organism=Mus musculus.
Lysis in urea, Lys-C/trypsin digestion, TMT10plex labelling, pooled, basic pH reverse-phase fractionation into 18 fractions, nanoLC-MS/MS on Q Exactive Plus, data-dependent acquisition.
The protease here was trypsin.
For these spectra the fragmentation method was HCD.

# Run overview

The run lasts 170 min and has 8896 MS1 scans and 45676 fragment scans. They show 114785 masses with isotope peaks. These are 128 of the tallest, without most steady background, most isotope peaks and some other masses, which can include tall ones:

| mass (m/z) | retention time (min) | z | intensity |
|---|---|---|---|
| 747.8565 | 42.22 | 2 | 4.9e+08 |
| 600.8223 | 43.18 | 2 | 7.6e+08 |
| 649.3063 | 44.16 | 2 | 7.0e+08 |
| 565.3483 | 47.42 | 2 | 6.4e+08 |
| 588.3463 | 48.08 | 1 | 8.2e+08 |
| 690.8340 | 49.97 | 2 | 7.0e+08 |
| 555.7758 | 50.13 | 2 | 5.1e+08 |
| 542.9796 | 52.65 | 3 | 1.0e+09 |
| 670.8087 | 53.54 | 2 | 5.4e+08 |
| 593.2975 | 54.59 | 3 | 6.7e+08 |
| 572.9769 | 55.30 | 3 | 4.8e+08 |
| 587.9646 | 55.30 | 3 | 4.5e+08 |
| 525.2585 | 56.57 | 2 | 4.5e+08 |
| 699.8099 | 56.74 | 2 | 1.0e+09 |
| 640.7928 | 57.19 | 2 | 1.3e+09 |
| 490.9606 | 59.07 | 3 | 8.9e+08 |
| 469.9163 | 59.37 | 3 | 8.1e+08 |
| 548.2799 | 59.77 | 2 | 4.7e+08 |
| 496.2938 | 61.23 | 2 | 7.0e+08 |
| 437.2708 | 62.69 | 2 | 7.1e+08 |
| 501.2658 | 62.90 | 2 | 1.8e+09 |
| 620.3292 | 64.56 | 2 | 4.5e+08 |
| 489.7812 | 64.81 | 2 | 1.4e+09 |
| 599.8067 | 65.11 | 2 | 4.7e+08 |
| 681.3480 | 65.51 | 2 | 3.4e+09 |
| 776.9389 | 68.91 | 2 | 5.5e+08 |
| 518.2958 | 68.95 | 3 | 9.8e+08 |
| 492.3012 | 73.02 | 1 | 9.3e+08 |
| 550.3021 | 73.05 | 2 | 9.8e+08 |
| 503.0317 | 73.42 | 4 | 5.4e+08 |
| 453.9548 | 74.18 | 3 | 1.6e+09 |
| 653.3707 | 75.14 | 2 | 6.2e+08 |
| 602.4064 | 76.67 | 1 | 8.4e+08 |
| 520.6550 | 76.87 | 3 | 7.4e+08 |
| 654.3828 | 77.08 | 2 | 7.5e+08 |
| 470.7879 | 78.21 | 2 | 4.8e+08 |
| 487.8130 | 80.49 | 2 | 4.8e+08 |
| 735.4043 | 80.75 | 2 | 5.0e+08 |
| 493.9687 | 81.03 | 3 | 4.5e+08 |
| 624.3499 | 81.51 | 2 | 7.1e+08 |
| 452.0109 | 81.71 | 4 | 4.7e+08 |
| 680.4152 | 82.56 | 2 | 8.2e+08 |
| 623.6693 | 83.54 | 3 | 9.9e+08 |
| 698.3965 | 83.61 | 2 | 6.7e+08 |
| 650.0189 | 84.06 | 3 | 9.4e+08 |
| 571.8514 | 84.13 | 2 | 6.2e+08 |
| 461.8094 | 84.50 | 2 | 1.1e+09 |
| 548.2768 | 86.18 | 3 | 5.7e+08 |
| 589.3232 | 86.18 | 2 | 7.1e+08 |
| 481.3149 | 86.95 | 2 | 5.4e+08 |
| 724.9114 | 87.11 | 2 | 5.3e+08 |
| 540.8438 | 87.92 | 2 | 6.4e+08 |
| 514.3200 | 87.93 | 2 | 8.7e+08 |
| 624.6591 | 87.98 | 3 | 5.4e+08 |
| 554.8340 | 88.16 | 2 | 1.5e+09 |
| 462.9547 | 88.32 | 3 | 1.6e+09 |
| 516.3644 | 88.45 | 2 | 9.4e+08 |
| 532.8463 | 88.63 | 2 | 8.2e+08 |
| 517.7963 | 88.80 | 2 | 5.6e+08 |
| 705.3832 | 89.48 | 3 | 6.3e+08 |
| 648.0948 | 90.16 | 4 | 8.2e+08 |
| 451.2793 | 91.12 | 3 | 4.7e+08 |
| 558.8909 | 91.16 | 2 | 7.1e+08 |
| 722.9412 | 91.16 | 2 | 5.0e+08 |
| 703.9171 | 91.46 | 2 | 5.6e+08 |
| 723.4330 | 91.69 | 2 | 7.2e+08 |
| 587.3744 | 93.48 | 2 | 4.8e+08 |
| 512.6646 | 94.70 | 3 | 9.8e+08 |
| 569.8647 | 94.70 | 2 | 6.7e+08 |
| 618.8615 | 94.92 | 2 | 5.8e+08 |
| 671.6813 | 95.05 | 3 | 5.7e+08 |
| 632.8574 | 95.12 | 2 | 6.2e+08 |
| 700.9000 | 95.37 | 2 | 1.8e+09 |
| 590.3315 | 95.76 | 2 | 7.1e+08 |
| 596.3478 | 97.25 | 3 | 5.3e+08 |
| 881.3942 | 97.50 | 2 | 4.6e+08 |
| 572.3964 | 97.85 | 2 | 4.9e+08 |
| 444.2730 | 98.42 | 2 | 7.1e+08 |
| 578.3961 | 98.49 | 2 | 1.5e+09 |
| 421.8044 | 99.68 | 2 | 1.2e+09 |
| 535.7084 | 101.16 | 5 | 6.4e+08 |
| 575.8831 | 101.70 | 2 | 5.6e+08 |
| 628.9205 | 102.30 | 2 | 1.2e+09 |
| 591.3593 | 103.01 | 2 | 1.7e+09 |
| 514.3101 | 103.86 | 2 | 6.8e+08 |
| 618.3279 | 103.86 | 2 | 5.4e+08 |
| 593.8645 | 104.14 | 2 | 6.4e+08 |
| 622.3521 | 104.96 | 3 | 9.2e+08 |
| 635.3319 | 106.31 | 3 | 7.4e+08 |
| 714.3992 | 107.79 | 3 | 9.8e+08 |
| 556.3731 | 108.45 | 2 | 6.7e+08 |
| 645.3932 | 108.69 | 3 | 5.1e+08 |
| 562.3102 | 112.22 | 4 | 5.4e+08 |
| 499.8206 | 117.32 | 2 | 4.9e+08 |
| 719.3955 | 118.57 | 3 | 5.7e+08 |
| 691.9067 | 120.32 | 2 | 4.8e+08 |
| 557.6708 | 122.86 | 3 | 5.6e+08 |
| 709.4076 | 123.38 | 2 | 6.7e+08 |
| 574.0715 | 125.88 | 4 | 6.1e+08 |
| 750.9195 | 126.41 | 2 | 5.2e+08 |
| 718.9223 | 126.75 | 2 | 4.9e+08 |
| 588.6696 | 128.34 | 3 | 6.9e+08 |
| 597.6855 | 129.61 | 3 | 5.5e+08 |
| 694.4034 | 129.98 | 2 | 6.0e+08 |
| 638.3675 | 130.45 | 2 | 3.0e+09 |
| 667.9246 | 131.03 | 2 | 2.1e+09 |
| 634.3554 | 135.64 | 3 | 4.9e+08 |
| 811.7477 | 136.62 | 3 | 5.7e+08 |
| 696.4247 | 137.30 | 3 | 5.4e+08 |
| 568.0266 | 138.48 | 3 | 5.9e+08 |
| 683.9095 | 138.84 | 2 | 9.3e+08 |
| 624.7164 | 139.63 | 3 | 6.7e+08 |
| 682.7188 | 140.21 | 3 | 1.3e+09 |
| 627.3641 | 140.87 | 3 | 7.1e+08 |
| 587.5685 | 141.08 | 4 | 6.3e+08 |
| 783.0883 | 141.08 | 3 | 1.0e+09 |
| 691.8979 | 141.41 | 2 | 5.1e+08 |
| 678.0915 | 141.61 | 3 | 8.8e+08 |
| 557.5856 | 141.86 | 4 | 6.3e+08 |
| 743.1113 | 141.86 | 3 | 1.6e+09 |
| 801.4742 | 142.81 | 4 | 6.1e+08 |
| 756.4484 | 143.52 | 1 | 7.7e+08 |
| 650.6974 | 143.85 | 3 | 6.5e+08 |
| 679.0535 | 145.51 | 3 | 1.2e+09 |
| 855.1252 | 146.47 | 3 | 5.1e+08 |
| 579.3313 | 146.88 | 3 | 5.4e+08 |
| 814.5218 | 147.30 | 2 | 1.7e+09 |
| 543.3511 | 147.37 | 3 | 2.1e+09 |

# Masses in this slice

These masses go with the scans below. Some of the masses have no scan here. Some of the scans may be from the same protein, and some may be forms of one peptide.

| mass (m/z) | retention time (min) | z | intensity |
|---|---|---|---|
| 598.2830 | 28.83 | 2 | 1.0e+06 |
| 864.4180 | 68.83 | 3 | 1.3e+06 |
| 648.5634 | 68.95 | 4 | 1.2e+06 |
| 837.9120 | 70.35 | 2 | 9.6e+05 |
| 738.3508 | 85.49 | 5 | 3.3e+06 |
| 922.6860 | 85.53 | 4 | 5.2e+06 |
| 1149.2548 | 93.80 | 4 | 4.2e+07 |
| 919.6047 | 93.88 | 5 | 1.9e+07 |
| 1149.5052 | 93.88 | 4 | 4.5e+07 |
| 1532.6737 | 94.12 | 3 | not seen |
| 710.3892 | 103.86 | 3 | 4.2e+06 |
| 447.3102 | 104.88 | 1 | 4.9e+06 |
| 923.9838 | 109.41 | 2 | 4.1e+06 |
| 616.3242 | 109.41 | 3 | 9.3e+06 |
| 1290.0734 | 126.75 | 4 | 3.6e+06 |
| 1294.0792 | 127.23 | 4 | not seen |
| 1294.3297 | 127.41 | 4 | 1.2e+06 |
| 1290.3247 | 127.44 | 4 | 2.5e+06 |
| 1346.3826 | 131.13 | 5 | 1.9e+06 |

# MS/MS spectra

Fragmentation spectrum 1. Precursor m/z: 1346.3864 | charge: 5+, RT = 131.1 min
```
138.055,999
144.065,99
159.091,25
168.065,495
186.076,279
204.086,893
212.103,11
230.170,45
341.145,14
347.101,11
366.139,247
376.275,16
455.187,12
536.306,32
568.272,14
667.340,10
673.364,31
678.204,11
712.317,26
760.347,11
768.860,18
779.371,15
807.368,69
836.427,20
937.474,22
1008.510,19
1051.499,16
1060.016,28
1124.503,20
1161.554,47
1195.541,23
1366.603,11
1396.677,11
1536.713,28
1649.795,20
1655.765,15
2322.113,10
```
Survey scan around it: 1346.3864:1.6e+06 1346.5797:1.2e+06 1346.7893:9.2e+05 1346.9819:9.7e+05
Putative peptide: no peptide assigned

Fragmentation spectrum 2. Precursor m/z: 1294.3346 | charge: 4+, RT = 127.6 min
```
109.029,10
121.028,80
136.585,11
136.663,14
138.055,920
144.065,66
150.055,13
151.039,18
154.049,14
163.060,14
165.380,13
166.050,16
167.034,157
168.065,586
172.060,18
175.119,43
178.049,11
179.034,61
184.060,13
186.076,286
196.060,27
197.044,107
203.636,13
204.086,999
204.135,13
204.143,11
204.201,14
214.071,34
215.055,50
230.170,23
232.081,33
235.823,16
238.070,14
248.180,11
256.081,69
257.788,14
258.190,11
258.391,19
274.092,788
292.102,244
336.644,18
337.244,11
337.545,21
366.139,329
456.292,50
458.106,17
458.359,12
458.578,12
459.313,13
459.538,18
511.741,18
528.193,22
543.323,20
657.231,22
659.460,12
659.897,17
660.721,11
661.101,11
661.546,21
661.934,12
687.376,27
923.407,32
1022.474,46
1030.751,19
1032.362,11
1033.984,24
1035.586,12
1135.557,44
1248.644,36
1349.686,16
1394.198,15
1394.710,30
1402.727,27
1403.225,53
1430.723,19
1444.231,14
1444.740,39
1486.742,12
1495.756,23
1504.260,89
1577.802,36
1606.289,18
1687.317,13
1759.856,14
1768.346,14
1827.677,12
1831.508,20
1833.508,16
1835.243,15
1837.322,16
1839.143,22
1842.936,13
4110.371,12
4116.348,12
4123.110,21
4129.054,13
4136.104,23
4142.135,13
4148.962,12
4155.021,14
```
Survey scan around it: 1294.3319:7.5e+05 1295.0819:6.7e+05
Putative peptide: [TMT6plex]-GC[Carbamidomethyl]SSSTNVLLTLDNNVVNGSSPAIR with an N-glycan of about 2368 Da, composition not settled, taking the precursor as the M+2 isotope peak (confidence 90%)
Marked peaks: 175.119 (y1 +R), 456.292 (y4 +PAI), 543.323 (y5 +S), 687.376 (y7 +GS), 923.407 (b7), 1022.474 (b8 +V), 1135.557 (b9 +L), 1248.644 (b10 +L), 1349.686 (b11 +T), 1577.802 (b13 +LD), 138.055 (HexNAc fragment oxonium), 144.065 (HexNAc fragment oxonium), 168.065 (HexNAc-2H2O oxonium), 186.076 (HexNAc-H2O oxonium), 204.086 (HexNAc oxonium), 274.092 (NeuAc-H2O oxonium), 292.102 (NeuAc oxonium), 366.139 (HexHexNAc oxonium), 528.193 (Hex2HexNAc oxonium), 657.231 (HexHexNAcNeuAc oxonium), 1402.727 (Y0++), 1504.260 (Y1++), 230.170 (whole tag), 1403.225 (Y0++ isotope)

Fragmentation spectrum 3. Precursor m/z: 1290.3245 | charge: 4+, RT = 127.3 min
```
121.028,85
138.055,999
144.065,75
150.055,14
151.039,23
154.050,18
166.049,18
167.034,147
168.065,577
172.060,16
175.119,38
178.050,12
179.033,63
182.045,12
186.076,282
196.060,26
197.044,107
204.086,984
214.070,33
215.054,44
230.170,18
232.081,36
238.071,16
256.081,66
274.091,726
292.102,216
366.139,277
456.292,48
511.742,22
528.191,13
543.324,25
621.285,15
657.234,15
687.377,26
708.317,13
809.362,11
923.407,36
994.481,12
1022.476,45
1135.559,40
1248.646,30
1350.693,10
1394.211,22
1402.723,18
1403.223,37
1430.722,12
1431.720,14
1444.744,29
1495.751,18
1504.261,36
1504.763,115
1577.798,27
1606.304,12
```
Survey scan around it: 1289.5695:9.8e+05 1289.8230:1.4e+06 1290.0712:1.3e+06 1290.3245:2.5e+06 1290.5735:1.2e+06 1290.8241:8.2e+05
Putative peptide: [TMT6plex]-GC[Carbamidomethyl]SSSTNVLLTLDNNVVNGSSPAIR plus an N-glycan near 2353 Da; its composition is open, taking the precursor as the M+1 isotope peak (confidence 90%)
Marked peaks: 175.119 (y1 +R), 456.292 (y4 +PAI), 543.324 (y5 +S), 687.377 (y7 +GS), 621.285 (b4), 708.317 (b5 +S), 809.362 (b6 +T), 923.407 (b7 +N), 1022.476 (b8 +V), 1135.559 (b9 +L), 1248.646 (b10 +L), 1577.798 (b13 +TLD), 994.481 (a8), 138.055 (HexNAc fragment oxonium), 144.065 (HexNAc fragment oxonium), 168.065 (HexNAc-2H2O oxonium), 186.076 (HexNAc-H2O oxonium), 204.086 (HexNAc oxonium), 366.139 (HexHexNAc oxonium), 528.191 (Hex2HexNAc oxonium), 1402.723 (Y0++), 1504.261 (Y1++), 230.170 (whole tag), 1403.223 (Y0++ isotope), 1504.763 (Y1++ isotope)

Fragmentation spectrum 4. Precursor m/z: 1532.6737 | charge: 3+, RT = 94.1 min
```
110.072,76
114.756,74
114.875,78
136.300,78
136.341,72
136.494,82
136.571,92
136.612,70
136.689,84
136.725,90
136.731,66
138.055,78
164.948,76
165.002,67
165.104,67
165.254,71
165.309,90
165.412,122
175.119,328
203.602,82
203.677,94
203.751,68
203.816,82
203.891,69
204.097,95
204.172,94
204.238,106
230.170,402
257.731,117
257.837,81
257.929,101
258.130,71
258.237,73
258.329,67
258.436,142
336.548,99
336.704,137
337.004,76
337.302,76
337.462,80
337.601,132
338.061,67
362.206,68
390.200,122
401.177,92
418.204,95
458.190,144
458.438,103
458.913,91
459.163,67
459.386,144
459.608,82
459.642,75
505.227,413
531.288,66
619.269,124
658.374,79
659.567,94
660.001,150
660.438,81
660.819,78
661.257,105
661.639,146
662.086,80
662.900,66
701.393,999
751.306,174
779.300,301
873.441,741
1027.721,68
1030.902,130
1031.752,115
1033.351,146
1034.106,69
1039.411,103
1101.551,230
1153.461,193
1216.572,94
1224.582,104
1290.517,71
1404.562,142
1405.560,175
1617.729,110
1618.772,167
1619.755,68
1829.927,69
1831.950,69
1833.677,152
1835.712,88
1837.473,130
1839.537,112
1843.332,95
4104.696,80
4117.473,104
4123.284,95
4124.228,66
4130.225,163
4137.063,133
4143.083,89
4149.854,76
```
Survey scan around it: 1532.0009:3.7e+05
Putative peptide: [TMT6plex]-C[Carbamidomethyl]DNC[Carbamidomethyl]PYNHNPDQADTDK[TMT6plex]N[Deamidated]GEGDAC[Carbamidomethyl]AVDIDGDGILNER as its M+2 isotope (confidence 50%); else [TMT6plex]-C[Carbamidomethyl]DNC[Carbamidomethyl]PYNHNPDQADTDK[TMT6plex]NGEGDAC[Carbamidomethyl]AVDIDGDGILNER as its M+3 isotope (confidence 40%)
Marked peaks (first sequence): 175.119 (y1 +R), 418.204 (y3 +NE), 531.288 (y4 +L), 701.393 (y6 +GI), 873.441 (y8 +GD), 1101.551 (y10 +ID), 1216.572 (y11 +D), 1224.582 (y21++), 390.200 (b1 +[TMT6plex]-C[Carbamidomethyl]), 505.227 (b2 +D), 619.269 (b3 +N), 779.300 (b4 +C[Carbamidomethyl]), 1039.411 (b6 +PY), 1153.461 (b7 +N), 1290.517 (b8 +H), 1404.562 (b9 +N), 751.306 (b10++ +P), 401.177 (y3-NH3), 362.206 (a1), 110.072 (Imm-H), 230.170 (whole tag), 1405.560 (b9 isotope)

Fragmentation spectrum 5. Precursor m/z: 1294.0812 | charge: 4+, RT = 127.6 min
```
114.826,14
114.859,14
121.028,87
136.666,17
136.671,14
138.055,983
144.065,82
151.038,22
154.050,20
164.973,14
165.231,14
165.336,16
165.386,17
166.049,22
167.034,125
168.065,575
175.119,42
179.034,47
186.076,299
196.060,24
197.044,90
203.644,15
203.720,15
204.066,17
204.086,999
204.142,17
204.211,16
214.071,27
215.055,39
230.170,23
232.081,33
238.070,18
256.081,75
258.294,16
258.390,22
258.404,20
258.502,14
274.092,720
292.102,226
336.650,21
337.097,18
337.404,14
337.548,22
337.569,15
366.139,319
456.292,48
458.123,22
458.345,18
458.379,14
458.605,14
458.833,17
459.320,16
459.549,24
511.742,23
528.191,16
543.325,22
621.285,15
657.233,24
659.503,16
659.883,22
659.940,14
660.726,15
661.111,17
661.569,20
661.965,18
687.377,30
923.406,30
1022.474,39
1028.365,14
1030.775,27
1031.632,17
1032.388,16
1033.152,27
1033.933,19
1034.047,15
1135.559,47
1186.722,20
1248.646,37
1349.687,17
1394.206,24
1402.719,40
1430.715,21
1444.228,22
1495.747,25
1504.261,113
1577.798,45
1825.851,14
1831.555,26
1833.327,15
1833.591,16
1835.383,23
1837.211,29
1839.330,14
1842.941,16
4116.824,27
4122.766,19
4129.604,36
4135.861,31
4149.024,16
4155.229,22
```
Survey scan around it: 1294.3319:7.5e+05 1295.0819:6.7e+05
Putative peptide: [TMT6plex]-GC[Carbamidomethyl]SSSTNVLLTLDNNVVN[Glycan:HexNAc4Hex6NeuAc2]GSSPAIR as its M+2 isotope (confidence 90%)
Marked peaks: 175.119 (y1 +R), 456.292 (y4 +PAI), 543.325 (y5 +S), 687.377 (y7 +GS), 621.285 (b4), 923.406 (b7 +STN), 1022.474 (b8 +V), 1135.559 (b9 +L), 1248.646 (b10 +L), 1349.687 (b11 +T), 1577.798 (b13 +LD), 138.055 (HexNAc fragment oxonium), 144.065 (HexNAc fragment oxonium), 168.065 (HexNAc-2H2O oxonium), 186.076 (HexNAc-H2O oxonium), 204.086 (HexNAc oxonium), 274.092 (NeuAc-H2O oxonium), 292.102 (NeuAc oxonium), 366.139 (HexHexNAc oxonium), 528.191 (Hex2HexNAc oxonium), 657.233 (HexHexNAcNeuAc oxonium), 1402.719 (Y0++), 1504.261 (Y1++), 230.170 (whole tag)

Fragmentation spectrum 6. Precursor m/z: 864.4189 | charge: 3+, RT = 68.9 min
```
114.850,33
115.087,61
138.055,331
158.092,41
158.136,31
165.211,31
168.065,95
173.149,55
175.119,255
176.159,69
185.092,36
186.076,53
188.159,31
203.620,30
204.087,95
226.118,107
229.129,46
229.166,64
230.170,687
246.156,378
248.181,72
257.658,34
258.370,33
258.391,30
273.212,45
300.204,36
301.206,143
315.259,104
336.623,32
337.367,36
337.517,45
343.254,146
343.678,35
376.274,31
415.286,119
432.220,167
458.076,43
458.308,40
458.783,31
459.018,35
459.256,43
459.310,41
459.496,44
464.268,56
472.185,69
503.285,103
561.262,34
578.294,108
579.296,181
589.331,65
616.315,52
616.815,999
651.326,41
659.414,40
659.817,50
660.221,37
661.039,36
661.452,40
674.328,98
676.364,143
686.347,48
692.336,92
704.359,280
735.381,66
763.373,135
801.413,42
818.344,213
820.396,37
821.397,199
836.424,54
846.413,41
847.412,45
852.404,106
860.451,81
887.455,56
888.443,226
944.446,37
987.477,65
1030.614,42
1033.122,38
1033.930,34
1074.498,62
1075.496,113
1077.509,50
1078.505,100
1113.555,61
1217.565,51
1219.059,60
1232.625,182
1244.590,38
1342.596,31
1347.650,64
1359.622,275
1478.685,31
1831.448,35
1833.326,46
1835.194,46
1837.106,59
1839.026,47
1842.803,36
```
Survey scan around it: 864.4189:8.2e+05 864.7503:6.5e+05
Putative peptide: [TMT6plex]-LC[Carbamidomethyl]NSPSPQMN[Deamidated]GK[TMT6plex]PC[Carbamidomethyl]EGEAR (confidence 99%)
Marked peaks: 175.119 (y1 +R), 246.156 (y2 +A), 432.220 (y4 +GE), 561.262 (y5 +E), 818.344 (y7 +PC[Carbamidomethyl]), 1232.625 (y9 +GK[TMT6plex]), 616.815 (y9++), 1347.650 (y10 +N[Deamidated]), 674.328 (y10++), 1478.685 (y11 +M), 852.404 (y13++ +PQ), 944.446 (y15++ +PS), 343.254 (b1 +[TMT6plex]-L), 503.285 (b2 +C[Carbamidomethyl]), 704.359 (b4 +NS), 801.413 (b5 +P), 888.443 (b6 +S), 1113.555 (b8 +PQ), 1244.590 (b9 +M), 1359.622 (b10 +N[Deamidated]), 887.455 (b12++ +GK[TMT6plex]), 158.092 (y1-NH3), 229.129 (y2-NH3), 579.296 (y8-H2O++), 686.347 (b4-H2O), 1342.596 (b10-NH3), 315.259 (a1), 589.331 (a3), 676.364 (a4), 860.451 (a6), 185.092 (int(SP)), 226.118 (int(PQ)), 415.286 (int(GK[TMT6plex])), 472.185 (int(PQMN[Deamidated])), 230.170 (whole tag)

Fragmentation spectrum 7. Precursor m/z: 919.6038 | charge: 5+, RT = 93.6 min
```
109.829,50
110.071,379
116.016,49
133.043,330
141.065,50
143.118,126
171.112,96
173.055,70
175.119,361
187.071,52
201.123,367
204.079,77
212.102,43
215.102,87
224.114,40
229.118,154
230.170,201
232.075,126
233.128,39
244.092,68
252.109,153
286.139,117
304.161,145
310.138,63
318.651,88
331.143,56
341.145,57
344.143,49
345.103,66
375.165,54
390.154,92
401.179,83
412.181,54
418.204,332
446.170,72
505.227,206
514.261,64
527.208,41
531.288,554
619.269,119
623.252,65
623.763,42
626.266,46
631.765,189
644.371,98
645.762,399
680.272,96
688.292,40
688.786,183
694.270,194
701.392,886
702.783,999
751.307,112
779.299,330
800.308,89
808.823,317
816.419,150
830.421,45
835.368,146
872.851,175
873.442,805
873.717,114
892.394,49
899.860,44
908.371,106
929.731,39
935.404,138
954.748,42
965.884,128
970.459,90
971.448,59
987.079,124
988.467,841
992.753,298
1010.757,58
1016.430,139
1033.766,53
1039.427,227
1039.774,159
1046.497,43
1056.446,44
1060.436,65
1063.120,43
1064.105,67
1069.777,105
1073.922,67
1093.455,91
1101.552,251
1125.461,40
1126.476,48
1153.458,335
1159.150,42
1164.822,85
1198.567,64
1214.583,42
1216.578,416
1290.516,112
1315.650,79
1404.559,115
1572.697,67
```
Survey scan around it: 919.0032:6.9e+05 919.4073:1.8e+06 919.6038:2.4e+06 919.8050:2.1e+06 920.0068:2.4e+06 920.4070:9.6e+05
Putative peptide: [TMT6plex]-C[Carbamidomethyl]DNC[Carbamidomethyl]PYNHNPDQADTDK[TMT6plex]NGEGDAC[Carbamidomethyl]AVDIDGDGILNER as its M+1 isotope (confidence 65%); else [TMT6plex]-C[Carbamidomethyl]DNC[Carbamidomethyl]PYNHNPDQADTDK[TMT6plex]N[Deamidated]GEGDAC[Carbamidomethyl]AVDIDGDGILNER (confidence 35%)
Marked peaks (first sequence): 175.119 (y1 +R), 304.161 (y2 +E), 418.204 (y3 +N), 531.288 (y4 +L), 644.371 (y5 +I), 701.392 (y6 +G), 816.419 (y7 +D), 873.442 (y8 +G), 988.467 (y9 +D), 1101.552 (y10 +I), 1216.578 (y11 +D), 1315.650 (y12 +V), 505.227 (b2 +[TMT6plex]-C[Carbamidomethyl]D), 619.269 (b3 +N), 779.299 (b4 +C[Carbamidomethyl]), 1153.458 (b7 +PYN), 1290.516 (b8 +H), 645.762 (b8++), 1404.559 (b9 +N), 702.783 (b9++), 751.307 (b10++ +P), 808.823 (b11++ +D), 872.851 (b12++ +Q), 908.371 (b13++ +A), 965.884 (b14++ +D), 1073.922 (b16++ +TD), 835.368 (b17+++ +K[TMT6plex]), 892.394 (b19+++ +NG), 935.404 (b20+++ +E), 992.753 (b22+++ +GD), 1069.777 (b24+++ +AC[Carbamidomethyl]), 1093.455 (b25+++ +A), 1126.476 (b26+++ +V), 1164.822 (b27+++ +D), 401.179 (y3-NH3), 514.261 (y4-NH3), 970.459 (y9-H2O), 971.448 (y9-NH3), 1198.567 (y11-H2O), 694.270 (b9-NH3++), 800.308 (b11-NH3++), 899.860 (b13-NH3++), 1125.461 (a7), 143.118 (int(AV-CO)), 171.112 (int(AV)), 173.055 (int(GD)), 187.071 (int(AD)), 201.123 (int(DI-CO)), 204.079 (int(AC[Carbamidomethyl]-CO)), 212.102 (int(NP)), 215.102 (int(VD)), 224.114 (int(NH-CO)), 229.118 (int(DI)), 232.075 (int(AC[Carbamidomethyl])), 244.092 (int(DQ)), 252.109 (int(NH)), 286.139 (int(AVD)), 331.143 (int(C[Carbamidomethyl]AV)), 341.145 (int(PDQ)), 344.143 (int(DID)), 345.103 (int(DGDG)), 375.165 (int(PYN)), 412.181 (int(PDQA)), 446.170 (int(C[Carbamidomethyl]AVD)), 527.208 (int(PDQAD)), 626.266 (int(PYNHN)), 110.071 (Imm-H), 133.043 (Imm-C(cam)), 230.170 (whole tag)

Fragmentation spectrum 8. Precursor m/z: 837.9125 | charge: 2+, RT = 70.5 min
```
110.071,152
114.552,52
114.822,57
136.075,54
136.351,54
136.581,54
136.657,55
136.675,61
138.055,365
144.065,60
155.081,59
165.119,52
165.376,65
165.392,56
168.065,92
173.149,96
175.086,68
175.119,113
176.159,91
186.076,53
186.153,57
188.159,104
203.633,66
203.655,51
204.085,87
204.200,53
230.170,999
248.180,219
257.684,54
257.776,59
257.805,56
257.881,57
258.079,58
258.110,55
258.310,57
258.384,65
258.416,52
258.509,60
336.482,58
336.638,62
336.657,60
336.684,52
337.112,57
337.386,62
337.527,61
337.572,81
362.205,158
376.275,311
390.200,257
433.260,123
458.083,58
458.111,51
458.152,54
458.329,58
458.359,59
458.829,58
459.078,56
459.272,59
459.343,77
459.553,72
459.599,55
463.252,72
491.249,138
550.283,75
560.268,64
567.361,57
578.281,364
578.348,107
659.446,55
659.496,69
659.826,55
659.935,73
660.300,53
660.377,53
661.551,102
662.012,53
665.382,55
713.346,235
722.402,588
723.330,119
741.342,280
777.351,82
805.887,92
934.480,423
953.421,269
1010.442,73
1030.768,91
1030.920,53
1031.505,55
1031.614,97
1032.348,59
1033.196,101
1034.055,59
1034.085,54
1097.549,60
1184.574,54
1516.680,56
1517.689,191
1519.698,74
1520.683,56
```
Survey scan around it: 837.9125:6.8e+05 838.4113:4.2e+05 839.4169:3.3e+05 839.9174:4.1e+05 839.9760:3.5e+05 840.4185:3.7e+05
Putative peptide: [TMT6plex]-C[Carbamidomethyl]TSYPDGSW[Oxidation]K[TMT6plex] (confidence 90%)
Marked peaks: 376.275 (y1 +K[TMT6plex]), 578.348 (y2 +W[Oxidation]), 665.382 (y3 +S), 722.402 (y4 +G), 934.480 (y6 +PD), 1097.549 (y7 +Y), 1184.574 (y8 +S), 390.200 (b1 +[TMT6plex]-C[Carbamidomethyl]), 491.249 (b2 +T), 578.281 (b3 +S), 741.342 (b4 +Y), 953.421 (b6 +PD), 1010.442 (b7 +G), 560.268 (b3-H2O), 723.330 (b4-H2O), 362.205 (a1), 463.252 (a2), 550.283 (a3), 713.346 (a4), 136.075 (Imm-Y), 230.170 (whole tag)

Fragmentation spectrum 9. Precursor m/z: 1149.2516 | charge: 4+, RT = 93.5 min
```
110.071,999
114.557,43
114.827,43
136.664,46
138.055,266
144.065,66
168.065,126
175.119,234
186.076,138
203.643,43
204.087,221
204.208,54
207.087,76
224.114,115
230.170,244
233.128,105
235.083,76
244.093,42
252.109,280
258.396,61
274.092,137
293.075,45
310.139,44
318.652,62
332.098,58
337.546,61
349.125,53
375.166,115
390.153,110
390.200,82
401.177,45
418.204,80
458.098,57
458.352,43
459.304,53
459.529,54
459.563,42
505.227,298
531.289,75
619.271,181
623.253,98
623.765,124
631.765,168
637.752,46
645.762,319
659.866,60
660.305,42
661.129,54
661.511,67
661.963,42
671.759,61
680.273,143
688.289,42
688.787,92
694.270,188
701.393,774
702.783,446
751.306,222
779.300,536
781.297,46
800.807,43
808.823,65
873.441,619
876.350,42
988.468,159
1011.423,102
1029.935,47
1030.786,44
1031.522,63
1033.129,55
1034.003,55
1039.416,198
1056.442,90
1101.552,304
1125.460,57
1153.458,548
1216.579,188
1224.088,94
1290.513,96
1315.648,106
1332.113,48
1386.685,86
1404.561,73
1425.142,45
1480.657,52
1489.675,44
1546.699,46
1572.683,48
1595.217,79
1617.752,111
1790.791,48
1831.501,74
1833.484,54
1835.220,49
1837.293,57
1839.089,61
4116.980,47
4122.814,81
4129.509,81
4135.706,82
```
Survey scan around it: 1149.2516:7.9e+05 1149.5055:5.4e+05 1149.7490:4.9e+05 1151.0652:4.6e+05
Putative peptide: [TMT6plex]-C[Carbamidomethyl]DNC[Carbamidomethyl]PYNHNPDQADTDK[TMT6plex]NGEGDAC[Carbamidomethyl]AVDIDGDGILNER as its M+1 isotope (confidence 75%); else [TMT6plex]-C[Carbamidomethyl]DNC[Carbamidomethyl]PYNHNPDQ[Deamidated]ADTDK[TMT6plex]NGEGDAC[Carbamidomethyl]AVDIDGDGILNER (confidence 15%); else [TMT6plex]-C[Carbamidomethyl]DNC[Carbamidomethyl]PYNHNPDQADTDK[TMT6plex]N[Deamidated]GEGDAC[Carbamidomethyl]AVDIDGDGILNER (confidence 10%)
Marked peaks (first sequence): 175.119 (y1 +R), 418.204 (y3 +NE), 531.289 (y4 +L), 701.393 (y6 +GI), 873.441 (y8 +GD), 988.468 (y9 +D), 1101.552 (y10 +I), 1216.579 (y11 +D), 1315.648 (y12 +V), 1386.685 (y13 +A), 1617.752 (y15 +AC[Carbamidomethyl]), 1224.088 (y21++), 1332.113 (y23++ +TD), 1425.142 (y25++ +AD), 1595.217 (y28++ +PDQ), 390.200 (b1 +[TMT6plex]-C[Carbamidomethyl]), 505.227 (b2 +D), 619.271 (b3 +N), 779.300 (b4 +C[Carbamidomethyl]), 876.350 (b5 +P), 1039.416 (b6 +Y), 1153.458 (b7 +N), 1290.513 (b8 +H), 645.762 (b8++), 1404.561 (b9 +N), 702.783 (b9++), 751.306 (b10++ +P), 808.823 (b11++ +D), 401.177 (y3-NH3), 1480.657 (y26-NH3++), 694.270 (b9-NH3++), 1011.423 (a6), 1125.460 (a7), 224.114 (int(NH-CO)), 244.093 (int(DQ)), 252.109 (int(NH)), 375.166 (int(PYN)), 110.071 (Imm-H), 230.170 (whole tag)

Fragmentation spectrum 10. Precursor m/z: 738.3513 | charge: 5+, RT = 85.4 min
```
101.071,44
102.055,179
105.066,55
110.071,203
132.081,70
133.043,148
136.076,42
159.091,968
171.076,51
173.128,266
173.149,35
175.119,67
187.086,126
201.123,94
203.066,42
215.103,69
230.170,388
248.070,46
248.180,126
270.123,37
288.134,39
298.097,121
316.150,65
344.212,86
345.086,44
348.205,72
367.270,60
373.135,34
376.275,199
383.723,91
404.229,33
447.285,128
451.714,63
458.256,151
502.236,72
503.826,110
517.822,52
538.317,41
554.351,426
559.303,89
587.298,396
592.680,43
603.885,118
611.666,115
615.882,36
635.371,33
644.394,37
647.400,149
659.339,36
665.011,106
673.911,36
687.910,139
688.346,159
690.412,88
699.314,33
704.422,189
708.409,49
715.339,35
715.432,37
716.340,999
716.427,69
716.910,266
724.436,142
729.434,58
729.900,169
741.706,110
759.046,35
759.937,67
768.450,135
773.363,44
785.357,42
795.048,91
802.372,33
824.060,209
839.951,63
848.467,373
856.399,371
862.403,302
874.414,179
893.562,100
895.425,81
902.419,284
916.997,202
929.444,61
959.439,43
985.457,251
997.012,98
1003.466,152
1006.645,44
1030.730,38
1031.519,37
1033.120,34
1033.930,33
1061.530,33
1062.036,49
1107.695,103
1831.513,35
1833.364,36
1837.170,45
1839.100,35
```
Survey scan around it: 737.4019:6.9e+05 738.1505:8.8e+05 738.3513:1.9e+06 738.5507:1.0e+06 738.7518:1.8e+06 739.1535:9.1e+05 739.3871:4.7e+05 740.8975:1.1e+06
Putative peptide: [TMT6plex]-NNEEWTVDSC[Carbamidomethyl]TEC[Carbamidomethyl]HC[Carbamidomethyl]QNSVTIC[Carbamidomethyl]K[TMT6plex]K[TMT6plex] as its M+1 isotope (confidence 99%)
Marked peaks: 376.275 (y1 +K[TMT6plex]), 367.270 (y2++ +K[TMT6plex]), 893.562 (y3 +C[Carbamidomethyl]), 447.285 (y3++), 1006.645 (y4 +I), 503.826 (y4++), 1107.695 (y5 +T), 554.351 (y5++), 603.885 (y6++ +V), 647.400 (y7++ +S), 704.422 (y8++ +N), 768.450 (y9++ +Q), 848.467 (y10++ +C[Carbamidomethyl]), 916.997 (y11++ +H), 611.666 (y11+++), 997.012 (y12++ +C[Carbamidomethyl]), 665.011 (y12+++), 1061.530 (y13++ +E), 741.706 (y14+++ +T), 795.048 (y15+++ +C[Carbamidomethyl]), 824.060 (y16+++ +S), 862.403 (y17+++ +D), 895.425 (y18+++ +V), 344.212 (b1 +[TMT6plex]-N), 458.256 (b2 +N), 587.298 (b3 +E), 716.340 (b4 +E), 902.419 (b5 +W), 1003.466 (b6 +T), 759.937 (y9-NH3++), 839.951 (y10-NH3++), 699.314 (b4-NH3), 985.457 (b6-H2O), 559.303 (a3), 688.346 (a4), 173.128 (int(TV-CO)), 201.123 (int(TV)), 203.066 (int(DS)), 215.103 (int(VD)), 248.070 (int(SC[Carbamidomethyl])), 270.123 (int(WT-H2O)), 288.134 (int(WT)), 298.097 (int(C[Carbamidomethyl]H)), 316.150 (int(TVD)), 373.135 (int(NEE)), 101.071 (Imm-Q), 102.055 (Imm-E), 110.071 (Imm-H), 133.043 (Imm-C(cam)), 159.091 (Imm-W), 230.170 (whole tag), 1062.036 (y13++ isotope)

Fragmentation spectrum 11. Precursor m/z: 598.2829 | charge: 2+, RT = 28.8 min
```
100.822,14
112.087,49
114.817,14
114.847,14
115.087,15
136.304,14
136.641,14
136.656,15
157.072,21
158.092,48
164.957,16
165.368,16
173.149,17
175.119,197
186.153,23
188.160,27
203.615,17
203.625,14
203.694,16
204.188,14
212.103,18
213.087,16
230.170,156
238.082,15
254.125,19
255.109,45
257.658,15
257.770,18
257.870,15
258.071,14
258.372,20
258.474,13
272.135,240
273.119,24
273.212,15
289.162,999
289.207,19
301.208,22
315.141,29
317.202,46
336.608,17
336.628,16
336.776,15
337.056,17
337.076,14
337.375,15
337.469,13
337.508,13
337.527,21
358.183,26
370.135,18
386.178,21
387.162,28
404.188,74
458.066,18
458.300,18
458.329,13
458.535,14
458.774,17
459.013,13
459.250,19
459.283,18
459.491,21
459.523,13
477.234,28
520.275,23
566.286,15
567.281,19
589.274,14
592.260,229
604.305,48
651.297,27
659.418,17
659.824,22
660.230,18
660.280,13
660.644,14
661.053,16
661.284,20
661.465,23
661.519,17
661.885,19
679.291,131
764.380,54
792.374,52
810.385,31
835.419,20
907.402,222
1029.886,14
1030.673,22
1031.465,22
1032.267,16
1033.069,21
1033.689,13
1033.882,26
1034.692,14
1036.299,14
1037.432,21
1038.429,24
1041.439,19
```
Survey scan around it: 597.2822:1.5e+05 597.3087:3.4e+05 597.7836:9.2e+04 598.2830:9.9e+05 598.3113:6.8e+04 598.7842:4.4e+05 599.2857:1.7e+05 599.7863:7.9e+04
Putative peptide: [TMT6plex]-SC[Carbamidomethyl]DSLN[Deamidated]NR (confidence 99%)
Marked peaks: 175.119 (y1 +R), 289.162 (y2 +N), 404.188 (y3 +N[Deamidated]), 604.305 (y5 +SL), 317.202 (b1 +[TMT6plex]-S), 477.234 (b2 +C[Carbamidomethyl]), 592.260 (b3 +D), 679.291 (b4 +S), 792.374 (b5 +L), 907.402 (b6 +N[Deamidated]), 158.092 (y1-NH3), 272.135 (y2-NH3), 386.178 (y3-H2O), 387.162 (y3-NH3), 661.284 (b4-H2O), 289.207 (a1), 651.297 (a4), 764.380 (a5), 589.274 (parent-H2O++), 112.087 (Imm-R-NH3), 230.170 (whole tag)

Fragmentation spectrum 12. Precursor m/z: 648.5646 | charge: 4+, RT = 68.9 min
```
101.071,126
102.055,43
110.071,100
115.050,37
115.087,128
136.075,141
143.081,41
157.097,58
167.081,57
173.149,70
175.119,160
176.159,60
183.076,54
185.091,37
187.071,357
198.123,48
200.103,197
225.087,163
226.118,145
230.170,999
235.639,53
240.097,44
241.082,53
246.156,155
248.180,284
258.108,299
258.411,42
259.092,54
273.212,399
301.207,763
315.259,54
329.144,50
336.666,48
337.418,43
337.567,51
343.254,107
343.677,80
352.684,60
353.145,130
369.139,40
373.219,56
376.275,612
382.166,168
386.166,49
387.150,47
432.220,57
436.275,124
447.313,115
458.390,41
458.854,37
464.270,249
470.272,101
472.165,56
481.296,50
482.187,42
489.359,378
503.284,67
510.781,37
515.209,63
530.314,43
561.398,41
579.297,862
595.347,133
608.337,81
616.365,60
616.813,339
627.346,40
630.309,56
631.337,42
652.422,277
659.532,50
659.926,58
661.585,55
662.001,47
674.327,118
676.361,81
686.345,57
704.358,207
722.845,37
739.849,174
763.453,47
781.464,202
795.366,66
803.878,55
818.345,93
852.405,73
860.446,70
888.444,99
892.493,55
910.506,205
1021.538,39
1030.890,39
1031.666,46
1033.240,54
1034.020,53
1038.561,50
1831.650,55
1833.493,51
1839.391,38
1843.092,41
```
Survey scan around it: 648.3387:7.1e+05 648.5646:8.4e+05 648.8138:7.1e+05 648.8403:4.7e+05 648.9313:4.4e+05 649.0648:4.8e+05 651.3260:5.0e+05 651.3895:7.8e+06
The same neutral mass as scan 6, at another charge and at about the same time. The peaks in common include scan 6's b6, y1, y2, y4, y7, y9++, y10++ and y13++.
Putative peptide: [TMT6plex]-LC[Carbamidomethyl]NSPSPQMN[Deamidated]GK[TMT6plex]PC[Carbamidomethyl]EGEAR (confidence 99%)
Marked peaks: 175.119 (y1 +R), 246.156 (y2 +A), 432.220 (y4 +GE), 818.345 (y7 +PC[Carbamidomethyl]E), 616.813 (y9++ +GK[TMT6plex]), 674.327 (y10++ +N[Deamidated]), 739.849 (y11++ +M), 803.878 (y12++ +Q), 852.405 (y13++ +P), 343.254 (b1 +[TMT6plex]-L), 503.284 (b2 +C[Carbamidomethyl]), 704.358 (b4 +NS), 888.444 (b6 +PS), 579.297 (y8-H2O++), 795.366 (y12-NH3++), 686.345 (b4-H2O), 315.259 (a1), 676.361 (a4), 860.446 (a6), 240.097 (int(GEA-H2O)), 258.108 (int(GEA)), 386.166 (int(NSPS)), 387.150 (int(EGEA)), 530.314 (int(N[Deamidated]GK[TMT6plex])), 101.071 (Imm-Q), 102.055 (Imm-E), 230.170 (whole tag)

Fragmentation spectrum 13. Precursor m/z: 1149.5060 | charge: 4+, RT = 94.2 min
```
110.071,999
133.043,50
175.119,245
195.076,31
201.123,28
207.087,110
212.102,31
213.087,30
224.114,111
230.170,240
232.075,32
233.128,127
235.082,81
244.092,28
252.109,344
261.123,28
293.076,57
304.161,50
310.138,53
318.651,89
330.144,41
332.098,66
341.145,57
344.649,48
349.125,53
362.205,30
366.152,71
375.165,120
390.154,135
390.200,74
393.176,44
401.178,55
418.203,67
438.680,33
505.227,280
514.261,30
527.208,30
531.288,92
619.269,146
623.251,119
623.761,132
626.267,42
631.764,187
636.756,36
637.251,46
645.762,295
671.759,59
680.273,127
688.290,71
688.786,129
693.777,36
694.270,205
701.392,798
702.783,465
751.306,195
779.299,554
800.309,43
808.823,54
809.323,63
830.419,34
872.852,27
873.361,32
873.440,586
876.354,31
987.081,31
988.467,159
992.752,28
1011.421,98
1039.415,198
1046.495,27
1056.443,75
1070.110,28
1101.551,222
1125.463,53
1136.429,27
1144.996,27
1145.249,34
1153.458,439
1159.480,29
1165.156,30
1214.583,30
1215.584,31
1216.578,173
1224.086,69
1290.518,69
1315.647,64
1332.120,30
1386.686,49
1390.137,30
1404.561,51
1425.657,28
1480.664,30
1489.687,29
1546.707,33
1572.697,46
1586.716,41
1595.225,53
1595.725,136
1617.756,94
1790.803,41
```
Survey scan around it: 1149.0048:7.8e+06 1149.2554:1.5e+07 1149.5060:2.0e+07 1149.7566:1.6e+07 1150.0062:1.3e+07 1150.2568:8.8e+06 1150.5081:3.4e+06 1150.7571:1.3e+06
Putative peptide: [TMT6plex]-C[Carbamidomethyl]DNC[Carbamidomethyl]PYNHNPDQADTDK[TMT6plex]NGEGDAC[Carbamidomethyl]AVDIDGDGILNER as its M+2 isotope (confidence 98%)
Marked peaks: 175.119 (y1 +R), 304.161 (y2 +E), 418.203 (y3 +N), 531.288 (y4 +L), 701.392 (y6 +GI), 873.440 (y8 +GD), 988.467 (y9 +D), 1101.551 (y10 +I), 1216.578 (y11 +D), 1315.647 (y12 +V), 1386.686 (y13 +A), 1546.707 (y14 +C[Carbamidomethyl]), 1617.756 (y15 +A), 1224.086 (y21++), 1332.120 (y23++ +TD), 1595.225 (y28++), 390.200 (b1 +[TMT6plex]-C[Carbamidomethyl]), 505.227 (b2 +D), 619.269 (b3 +N), 779.299 (b4 +C[Carbamidomethyl]), 876.354 (b5 +P), 1039.415 (b6 +Y), 1153.458 (b7 +N), 1290.518 (b8 +H), 645.762 (b8++), 1404.561 (b9 +N), 702.783 (b9++), 751.306 (b10++ +P), 808.823 (b11++ +D), 872.852 (b12++ +Q), 992.752 (b22+++), 401.178 (y3-NH3), 514.261 (y4-NH3), 1480.664 (y26-NH3++), 1586.716 (y28-NH3++), 1136.429 (b7-NH3), 636.756 (b8-H2O++), 637.251 (b8-NH3++), 693.777 (b9-H2O++), 694.270 (b9-NH3++), 800.309 (b11-NH3++), 362.205 (a1), 1011.421 (a6), 1125.463 (a7), 212.102 (int(NP)), 213.087 (int(PD)), 224.114 (int(NH-CO)), 232.075 (int(AC[Carbamidomethyl])), 233.128 (int(PY-CO)), 244.092 (int(DQ)), 252.109 (int(NH)), 261.123 (int(PY)), 341.145 (int(PDQ)), 366.152 (int(NHN)), 375.165 (int(PYN)), 527.208 (int(PDQAD)), 626.267 (int(PYNHN)), 110.071 (Imm-H), 133.043 (Imm-C(cam)), 230.170 (whole tag), 809.323 (b11++ isotope), 873.361 (b12++ isotope), 1595.725 (y28++ isotope)

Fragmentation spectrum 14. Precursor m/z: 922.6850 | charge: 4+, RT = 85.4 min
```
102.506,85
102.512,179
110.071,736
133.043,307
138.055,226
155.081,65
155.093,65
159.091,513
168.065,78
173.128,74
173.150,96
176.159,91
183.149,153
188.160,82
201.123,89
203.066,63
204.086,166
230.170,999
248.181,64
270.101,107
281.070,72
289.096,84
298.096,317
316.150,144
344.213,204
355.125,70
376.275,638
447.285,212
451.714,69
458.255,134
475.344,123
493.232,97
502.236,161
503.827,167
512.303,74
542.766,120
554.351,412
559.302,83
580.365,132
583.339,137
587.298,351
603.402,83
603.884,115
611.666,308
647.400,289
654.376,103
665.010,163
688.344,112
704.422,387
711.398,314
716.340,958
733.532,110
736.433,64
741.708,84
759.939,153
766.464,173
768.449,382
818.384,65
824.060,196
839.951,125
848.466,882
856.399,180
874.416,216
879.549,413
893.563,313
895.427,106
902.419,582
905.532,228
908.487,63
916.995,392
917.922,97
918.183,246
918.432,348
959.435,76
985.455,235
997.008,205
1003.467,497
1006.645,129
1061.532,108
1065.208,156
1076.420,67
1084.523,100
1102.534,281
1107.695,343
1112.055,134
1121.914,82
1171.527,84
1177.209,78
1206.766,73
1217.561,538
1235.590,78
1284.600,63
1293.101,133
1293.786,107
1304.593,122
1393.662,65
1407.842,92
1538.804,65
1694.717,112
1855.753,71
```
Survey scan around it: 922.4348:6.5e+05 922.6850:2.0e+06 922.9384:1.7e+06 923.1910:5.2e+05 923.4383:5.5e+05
Putative peptide: [TMT6plex]-NNEEWTVDSC[Carbamidomethyl]TEC[Carbamidomethyl]HC[Carbamidomethyl]QNSVTIC[Carbamidomethyl]K[TMT6plex]K[TMT6plex] as its M+1 isotope (confidence 99%)
Marked peaks: 376.275 (y1 +K[TMT6plex]), 733.532 (y2 +K[TMT6plex]), 893.563 (y3 +C[Carbamidomethyl]), 447.285 (y3++), 1006.645 (y4 +I), 503.827 (y4++), 1107.695 (y5 +T), 554.351 (y5++), 1206.766 (y6 +V), 603.884 (y6++), 1293.786 (y7 +S), 647.400 (y7++), 1407.842 (y8 +N), 704.422 (y8++), 768.449 (y9++ +Q), 848.466 (y10++ +C[Carbamidomethyl]), 916.995 (y11++ +H), 611.666 (y11+++), 997.008 (y12++ +C[Carbamidomethyl]), 665.010 (y12+++), 1061.532 (y13++ +E), 1112.055 (y14++ +T), 741.708 (y14+++), 1235.590 (y16++ +SC[Carbamidomethyl]), 824.060 (y16+++), 1293.101 (y17++ +D), 895.427 (y18+++ +V), 344.213 (b1 +[TMT6plex]-N), 458.255 (b2 +N), 587.298 (b3 +E), 716.340 (b4 +E), 902.419 (b5 +W), 1003.467 (b6 +T), 1102.534 (b7 +V), 1217.561 (b8 +D), 1304.593 (b9 +S), 1694.717 (b12 +C[Carbamidomethyl]TE), 1076.420 (b15++ +C[Carbamidomethyl]HC[Carbamidomethyl]), 759.939 (y9-NH3++), 839.951 (y10-NH3++), 908.487 (y11-NH3++), 985.455 (b6-H2O), 1084.523 (b7-H2O), 559.302 (a3), 688.344 (a4), 918.183 (parent-NH3++++), 173.128 (int(TV-CO)), 201.123 (int(TV)), 203.066 (int(DS)), 270.101 (int(C[Carbamidomethyl]H-CO)), 289.096 (int(C[Carbamidomethyl]Q)), 298.096 (int(C[Carbamidomethyl]H)), 316.150 (int(TVD)), 110.071 (Imm-H), 133.043 (Imm-C(cam)), 159.091 (Imm-W), 230.170 (whole tag), 918.432 (parent-NH3++++ isotope)

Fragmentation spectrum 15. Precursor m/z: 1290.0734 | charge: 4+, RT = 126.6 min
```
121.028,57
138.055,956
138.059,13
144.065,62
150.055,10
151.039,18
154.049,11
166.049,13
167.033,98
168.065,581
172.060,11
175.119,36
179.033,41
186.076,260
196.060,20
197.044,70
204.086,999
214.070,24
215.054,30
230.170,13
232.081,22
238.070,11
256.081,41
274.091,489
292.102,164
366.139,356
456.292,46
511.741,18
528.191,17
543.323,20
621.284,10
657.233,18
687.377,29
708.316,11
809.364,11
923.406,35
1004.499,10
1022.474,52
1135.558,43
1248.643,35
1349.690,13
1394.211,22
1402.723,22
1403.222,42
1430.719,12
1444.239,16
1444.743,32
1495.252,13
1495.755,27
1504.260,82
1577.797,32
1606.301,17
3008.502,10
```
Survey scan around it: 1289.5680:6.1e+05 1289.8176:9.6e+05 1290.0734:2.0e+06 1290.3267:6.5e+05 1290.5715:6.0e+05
Putative peptide: [TMT6plex]-GC[Carbamidomethyl]SSSTNVLLTLDNNVVNGSSPAIR with an N-glycan of about 2353 Da, composition not settled (confidence 90%)
Marked peaks: 175.119 (y1 +R), 456.292 (y4 +PAI), 543.323 (y5 +S), 687.377 (y7 +GS), 621.284 (b4), 708.316 (b5 +S), 809.364 (b6 +T), 923.406 (b7 +N), 1022.474 (b8 +V), 1135.558 (b9 +L), 1248.643 (b10 +L), 1349.690 (b11 +T), 1577.797 (b13 +LD), 138.055 (HexNAc fragment oxonium), 144.065 (HexNAc fragment oxonium), 168.065 (HexNAc-2H2O oxonium), 186.076 (HexNAc-H2O oxonium), 204.086 (HexNAc oxonium), 366.139 (HexHexNAc oxonium), 528.191 (Hex2HexNAc oxonium), 1402.723 (Y0++), 1504.260 (Y1++), 230.170 (whole tag), 1403.222 (Y0++ isotope)

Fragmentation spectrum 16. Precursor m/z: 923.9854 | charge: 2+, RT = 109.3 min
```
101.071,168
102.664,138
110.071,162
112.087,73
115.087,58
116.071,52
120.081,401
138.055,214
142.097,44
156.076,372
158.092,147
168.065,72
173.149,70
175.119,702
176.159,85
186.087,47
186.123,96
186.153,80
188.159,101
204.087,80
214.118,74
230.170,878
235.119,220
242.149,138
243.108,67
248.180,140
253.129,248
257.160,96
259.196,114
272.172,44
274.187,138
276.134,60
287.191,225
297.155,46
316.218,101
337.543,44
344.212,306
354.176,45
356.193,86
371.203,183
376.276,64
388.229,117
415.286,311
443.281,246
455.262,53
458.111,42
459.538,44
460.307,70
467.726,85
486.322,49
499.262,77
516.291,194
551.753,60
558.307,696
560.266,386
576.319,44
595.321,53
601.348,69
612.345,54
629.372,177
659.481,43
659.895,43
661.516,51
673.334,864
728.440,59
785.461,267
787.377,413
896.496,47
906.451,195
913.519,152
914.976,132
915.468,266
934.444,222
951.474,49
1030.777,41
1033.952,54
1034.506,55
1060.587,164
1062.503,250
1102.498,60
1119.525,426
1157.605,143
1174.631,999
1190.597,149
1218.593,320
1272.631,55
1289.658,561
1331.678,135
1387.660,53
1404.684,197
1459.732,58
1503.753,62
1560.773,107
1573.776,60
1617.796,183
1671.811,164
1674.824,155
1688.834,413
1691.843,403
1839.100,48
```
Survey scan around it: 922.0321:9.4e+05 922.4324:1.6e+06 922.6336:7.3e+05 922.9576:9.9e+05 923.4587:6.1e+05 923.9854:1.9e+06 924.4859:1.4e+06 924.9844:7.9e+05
Putative peptide: [TMT6plex]-DVNDNFQGVLQNVR (confidence 99%)
Marked peaks: 175.119 (y1 +R), 274.187 (y2 +V), 388.229 (y3 +N), 516.291 (y4 +Q), 629.372 (y5 +L), 728.440 (y6 +V), 785.461 (y7 +G), 913.519 (y8 +Q), 1060.587 (y9 +F), 1174.631 (y10 +N), 1289.658 (y11 +D), 558.307 (b3 +[TMT6plex]-DVN), 673.334 (b4 +D), 787.377 (b5 +N), 934.444 (b6 +F), 1062.503 (b7 +Q), 1119.525 (b8 +G), 1218.593 (b9 +V), 1331.678 (b10 +L), 1459.732 (b11 +Q), 1573.776 (b12 +N), 158.092 (y1-NH3), 257.160 (y2-NH3), 371.203 (y3-NH3), 499.262 (y4-NH3), 612.345 (y5-NH3), 896.496 (y8-NH3), 1157.605 (y10-NH3), 1272.631 (y11-NH3), 1102.498 (b8-NH3), 906.451 (a6), 1034.506 (a7), 1190.597 (a9), 914.976 (parent-H2O++), 915.468 (parent-NH3++), 186.087 (int(QG)), 186.123 (int(VN-CO)), 214.118 (int(VN)), 242.149 (int(LQ)), 243.108 (int(QN)), 276.134 (int(FQ)), 356.193 (int(LQN)), 455.262 (int(VLQN)), 101.071 (Imm-Q), 112.087 (Imm-R-NH3), 120.081 (Imm-F), 230.170 (whole tag)

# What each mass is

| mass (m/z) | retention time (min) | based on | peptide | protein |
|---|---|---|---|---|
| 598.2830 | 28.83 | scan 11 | [TMT6plex]-SC[Carbamidomethyl]DSLN[Deamidated]NR | Thbs1 |
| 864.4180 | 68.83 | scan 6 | [TMT6plex]-LC[Carbamidomethyl]NSPSPQMN[Deamidated]GK[TMT6plex]PC[Carbamidomethyl]EGEAR | Thbs1 |
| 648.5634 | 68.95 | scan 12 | [TMT6plex]-LC[Carbamidomethyl]NSPSPQMN[Deamidated]GK[TMT6plex]PC[Carbamidomethyl]EGEAR | Thbs1 |
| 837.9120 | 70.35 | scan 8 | [TMT6plex]-C[Carbamidomethyl]TSYPDGSW[Oxidation]K[TMT6plex] | Thbs1 |
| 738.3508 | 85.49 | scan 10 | [TMT6plex]-NNEEWTVDSC[Carbamidomethyl]TEC[Carbamidomethyl]HC[Carbamidomethyl]QNSVTIC[Carbamidomethyl]K[TMT6plex]K[TMT6plex] as its M+1 isotope | Thbs1 |
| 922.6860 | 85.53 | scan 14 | [TMT6plex]-NNEEWTVDSC[Carbamidomethyl]TEC[Carbamidomethyl]HC[Carbamidomethyl]QNSVTIC[Carbamidomethyl]K[TMT6plex]K[TMT6plex] as its M+1 isotope | Thbs1 |
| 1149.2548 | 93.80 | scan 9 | [TMT6plex]-C[Carbamidomethyl]DNC[Carbamidomethyl]PYNHNPDQADTDK[TMT6plex]NGEGDAC[Carbamidomethyl]AVDIDGDGILNER as its M+1 isotope (uncertain) | Thbs1 |
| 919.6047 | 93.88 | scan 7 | [TMT6plex]-C[Carbamidomethyl]DNC[Carbamidomethyl]PYNHNPDQADTDK[TMT6plex]NGEGDAC[Carbamidomethyl]AVDIDGDGILNER as its M+1 isotope (uncertain) | Thbs1 |
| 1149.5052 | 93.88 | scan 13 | [TMT6plex]-C[Carbamidomethyl]DNC[Carbamidomethyl]PYNHNPDQADTDK[TMT6plex]NGEGDAC[Carbamidomethyl]AVDIDGDGILNER as its M+2 isotope | Thbs1 |
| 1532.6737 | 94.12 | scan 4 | [TMT6plex]-C[Carbamidomethyl]DNC[Carbamidomethyl]PYNHNPDQADTDK[TMT6plex]N[Deamidated]GEGDAC[Carbamidomethyl]AVDIDGDGILNER as its M+2 isotope (uncertain) | Thbs1 |
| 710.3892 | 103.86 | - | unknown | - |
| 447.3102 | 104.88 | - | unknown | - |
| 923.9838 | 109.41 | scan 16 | [TMT6plex]-DVNDNFQGVLQNVR | Thbs1 |
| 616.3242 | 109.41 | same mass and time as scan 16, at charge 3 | [TMT6plex]-DVNDNFQGVLQNVR | Thbs1 |
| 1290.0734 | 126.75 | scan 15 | [TMT6plex]-GC[Carbamidomethyl]SSSTNVLLTLDNNVVNGSSPAIR, glycosylated (about 2353 Da of glycan, composition uncertain) | Thbs1 |
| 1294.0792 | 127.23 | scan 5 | [TMT6plex]-GC[Carbamidomethyl]SSSTNVLLTLDNNVVN[Glycan:HexNAc4Hex6NeuAc2]GSSPAIR as its M+2 isotope | Thbs1 |
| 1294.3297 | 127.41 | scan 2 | [TMT6plex]-GC[Carbamidomethyl]SSSTNVLLTLDNNVVNGSSPAIR, glycosylated (about 2368 Da of glycan, composition uncertain), taking the precursor as the M+2 isotope peak | Thbs1 |
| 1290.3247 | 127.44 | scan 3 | [TMT6plex]-GC[Carbamidomethyl]SSSTNVLLTLDNNVVNGSSPAIR carrying about 2353 Da of N-glycan of unsettled composition, taking the precursor as the M+1 isotope peak | Thbs1 |
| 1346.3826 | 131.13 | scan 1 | unknown | - |

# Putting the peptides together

- Scans 2, 3, 4, 5, 6, 7, 8, 9, 10, 11, 12, 13, 14, 15 and 16: 7 peptides of Thrombospondin-1 (Thbs1, P35441). These scans cover residues 203-216, 231-255, 327-350, 405-412, 461-479, 562-571 and 774-810 of its 1170 residues.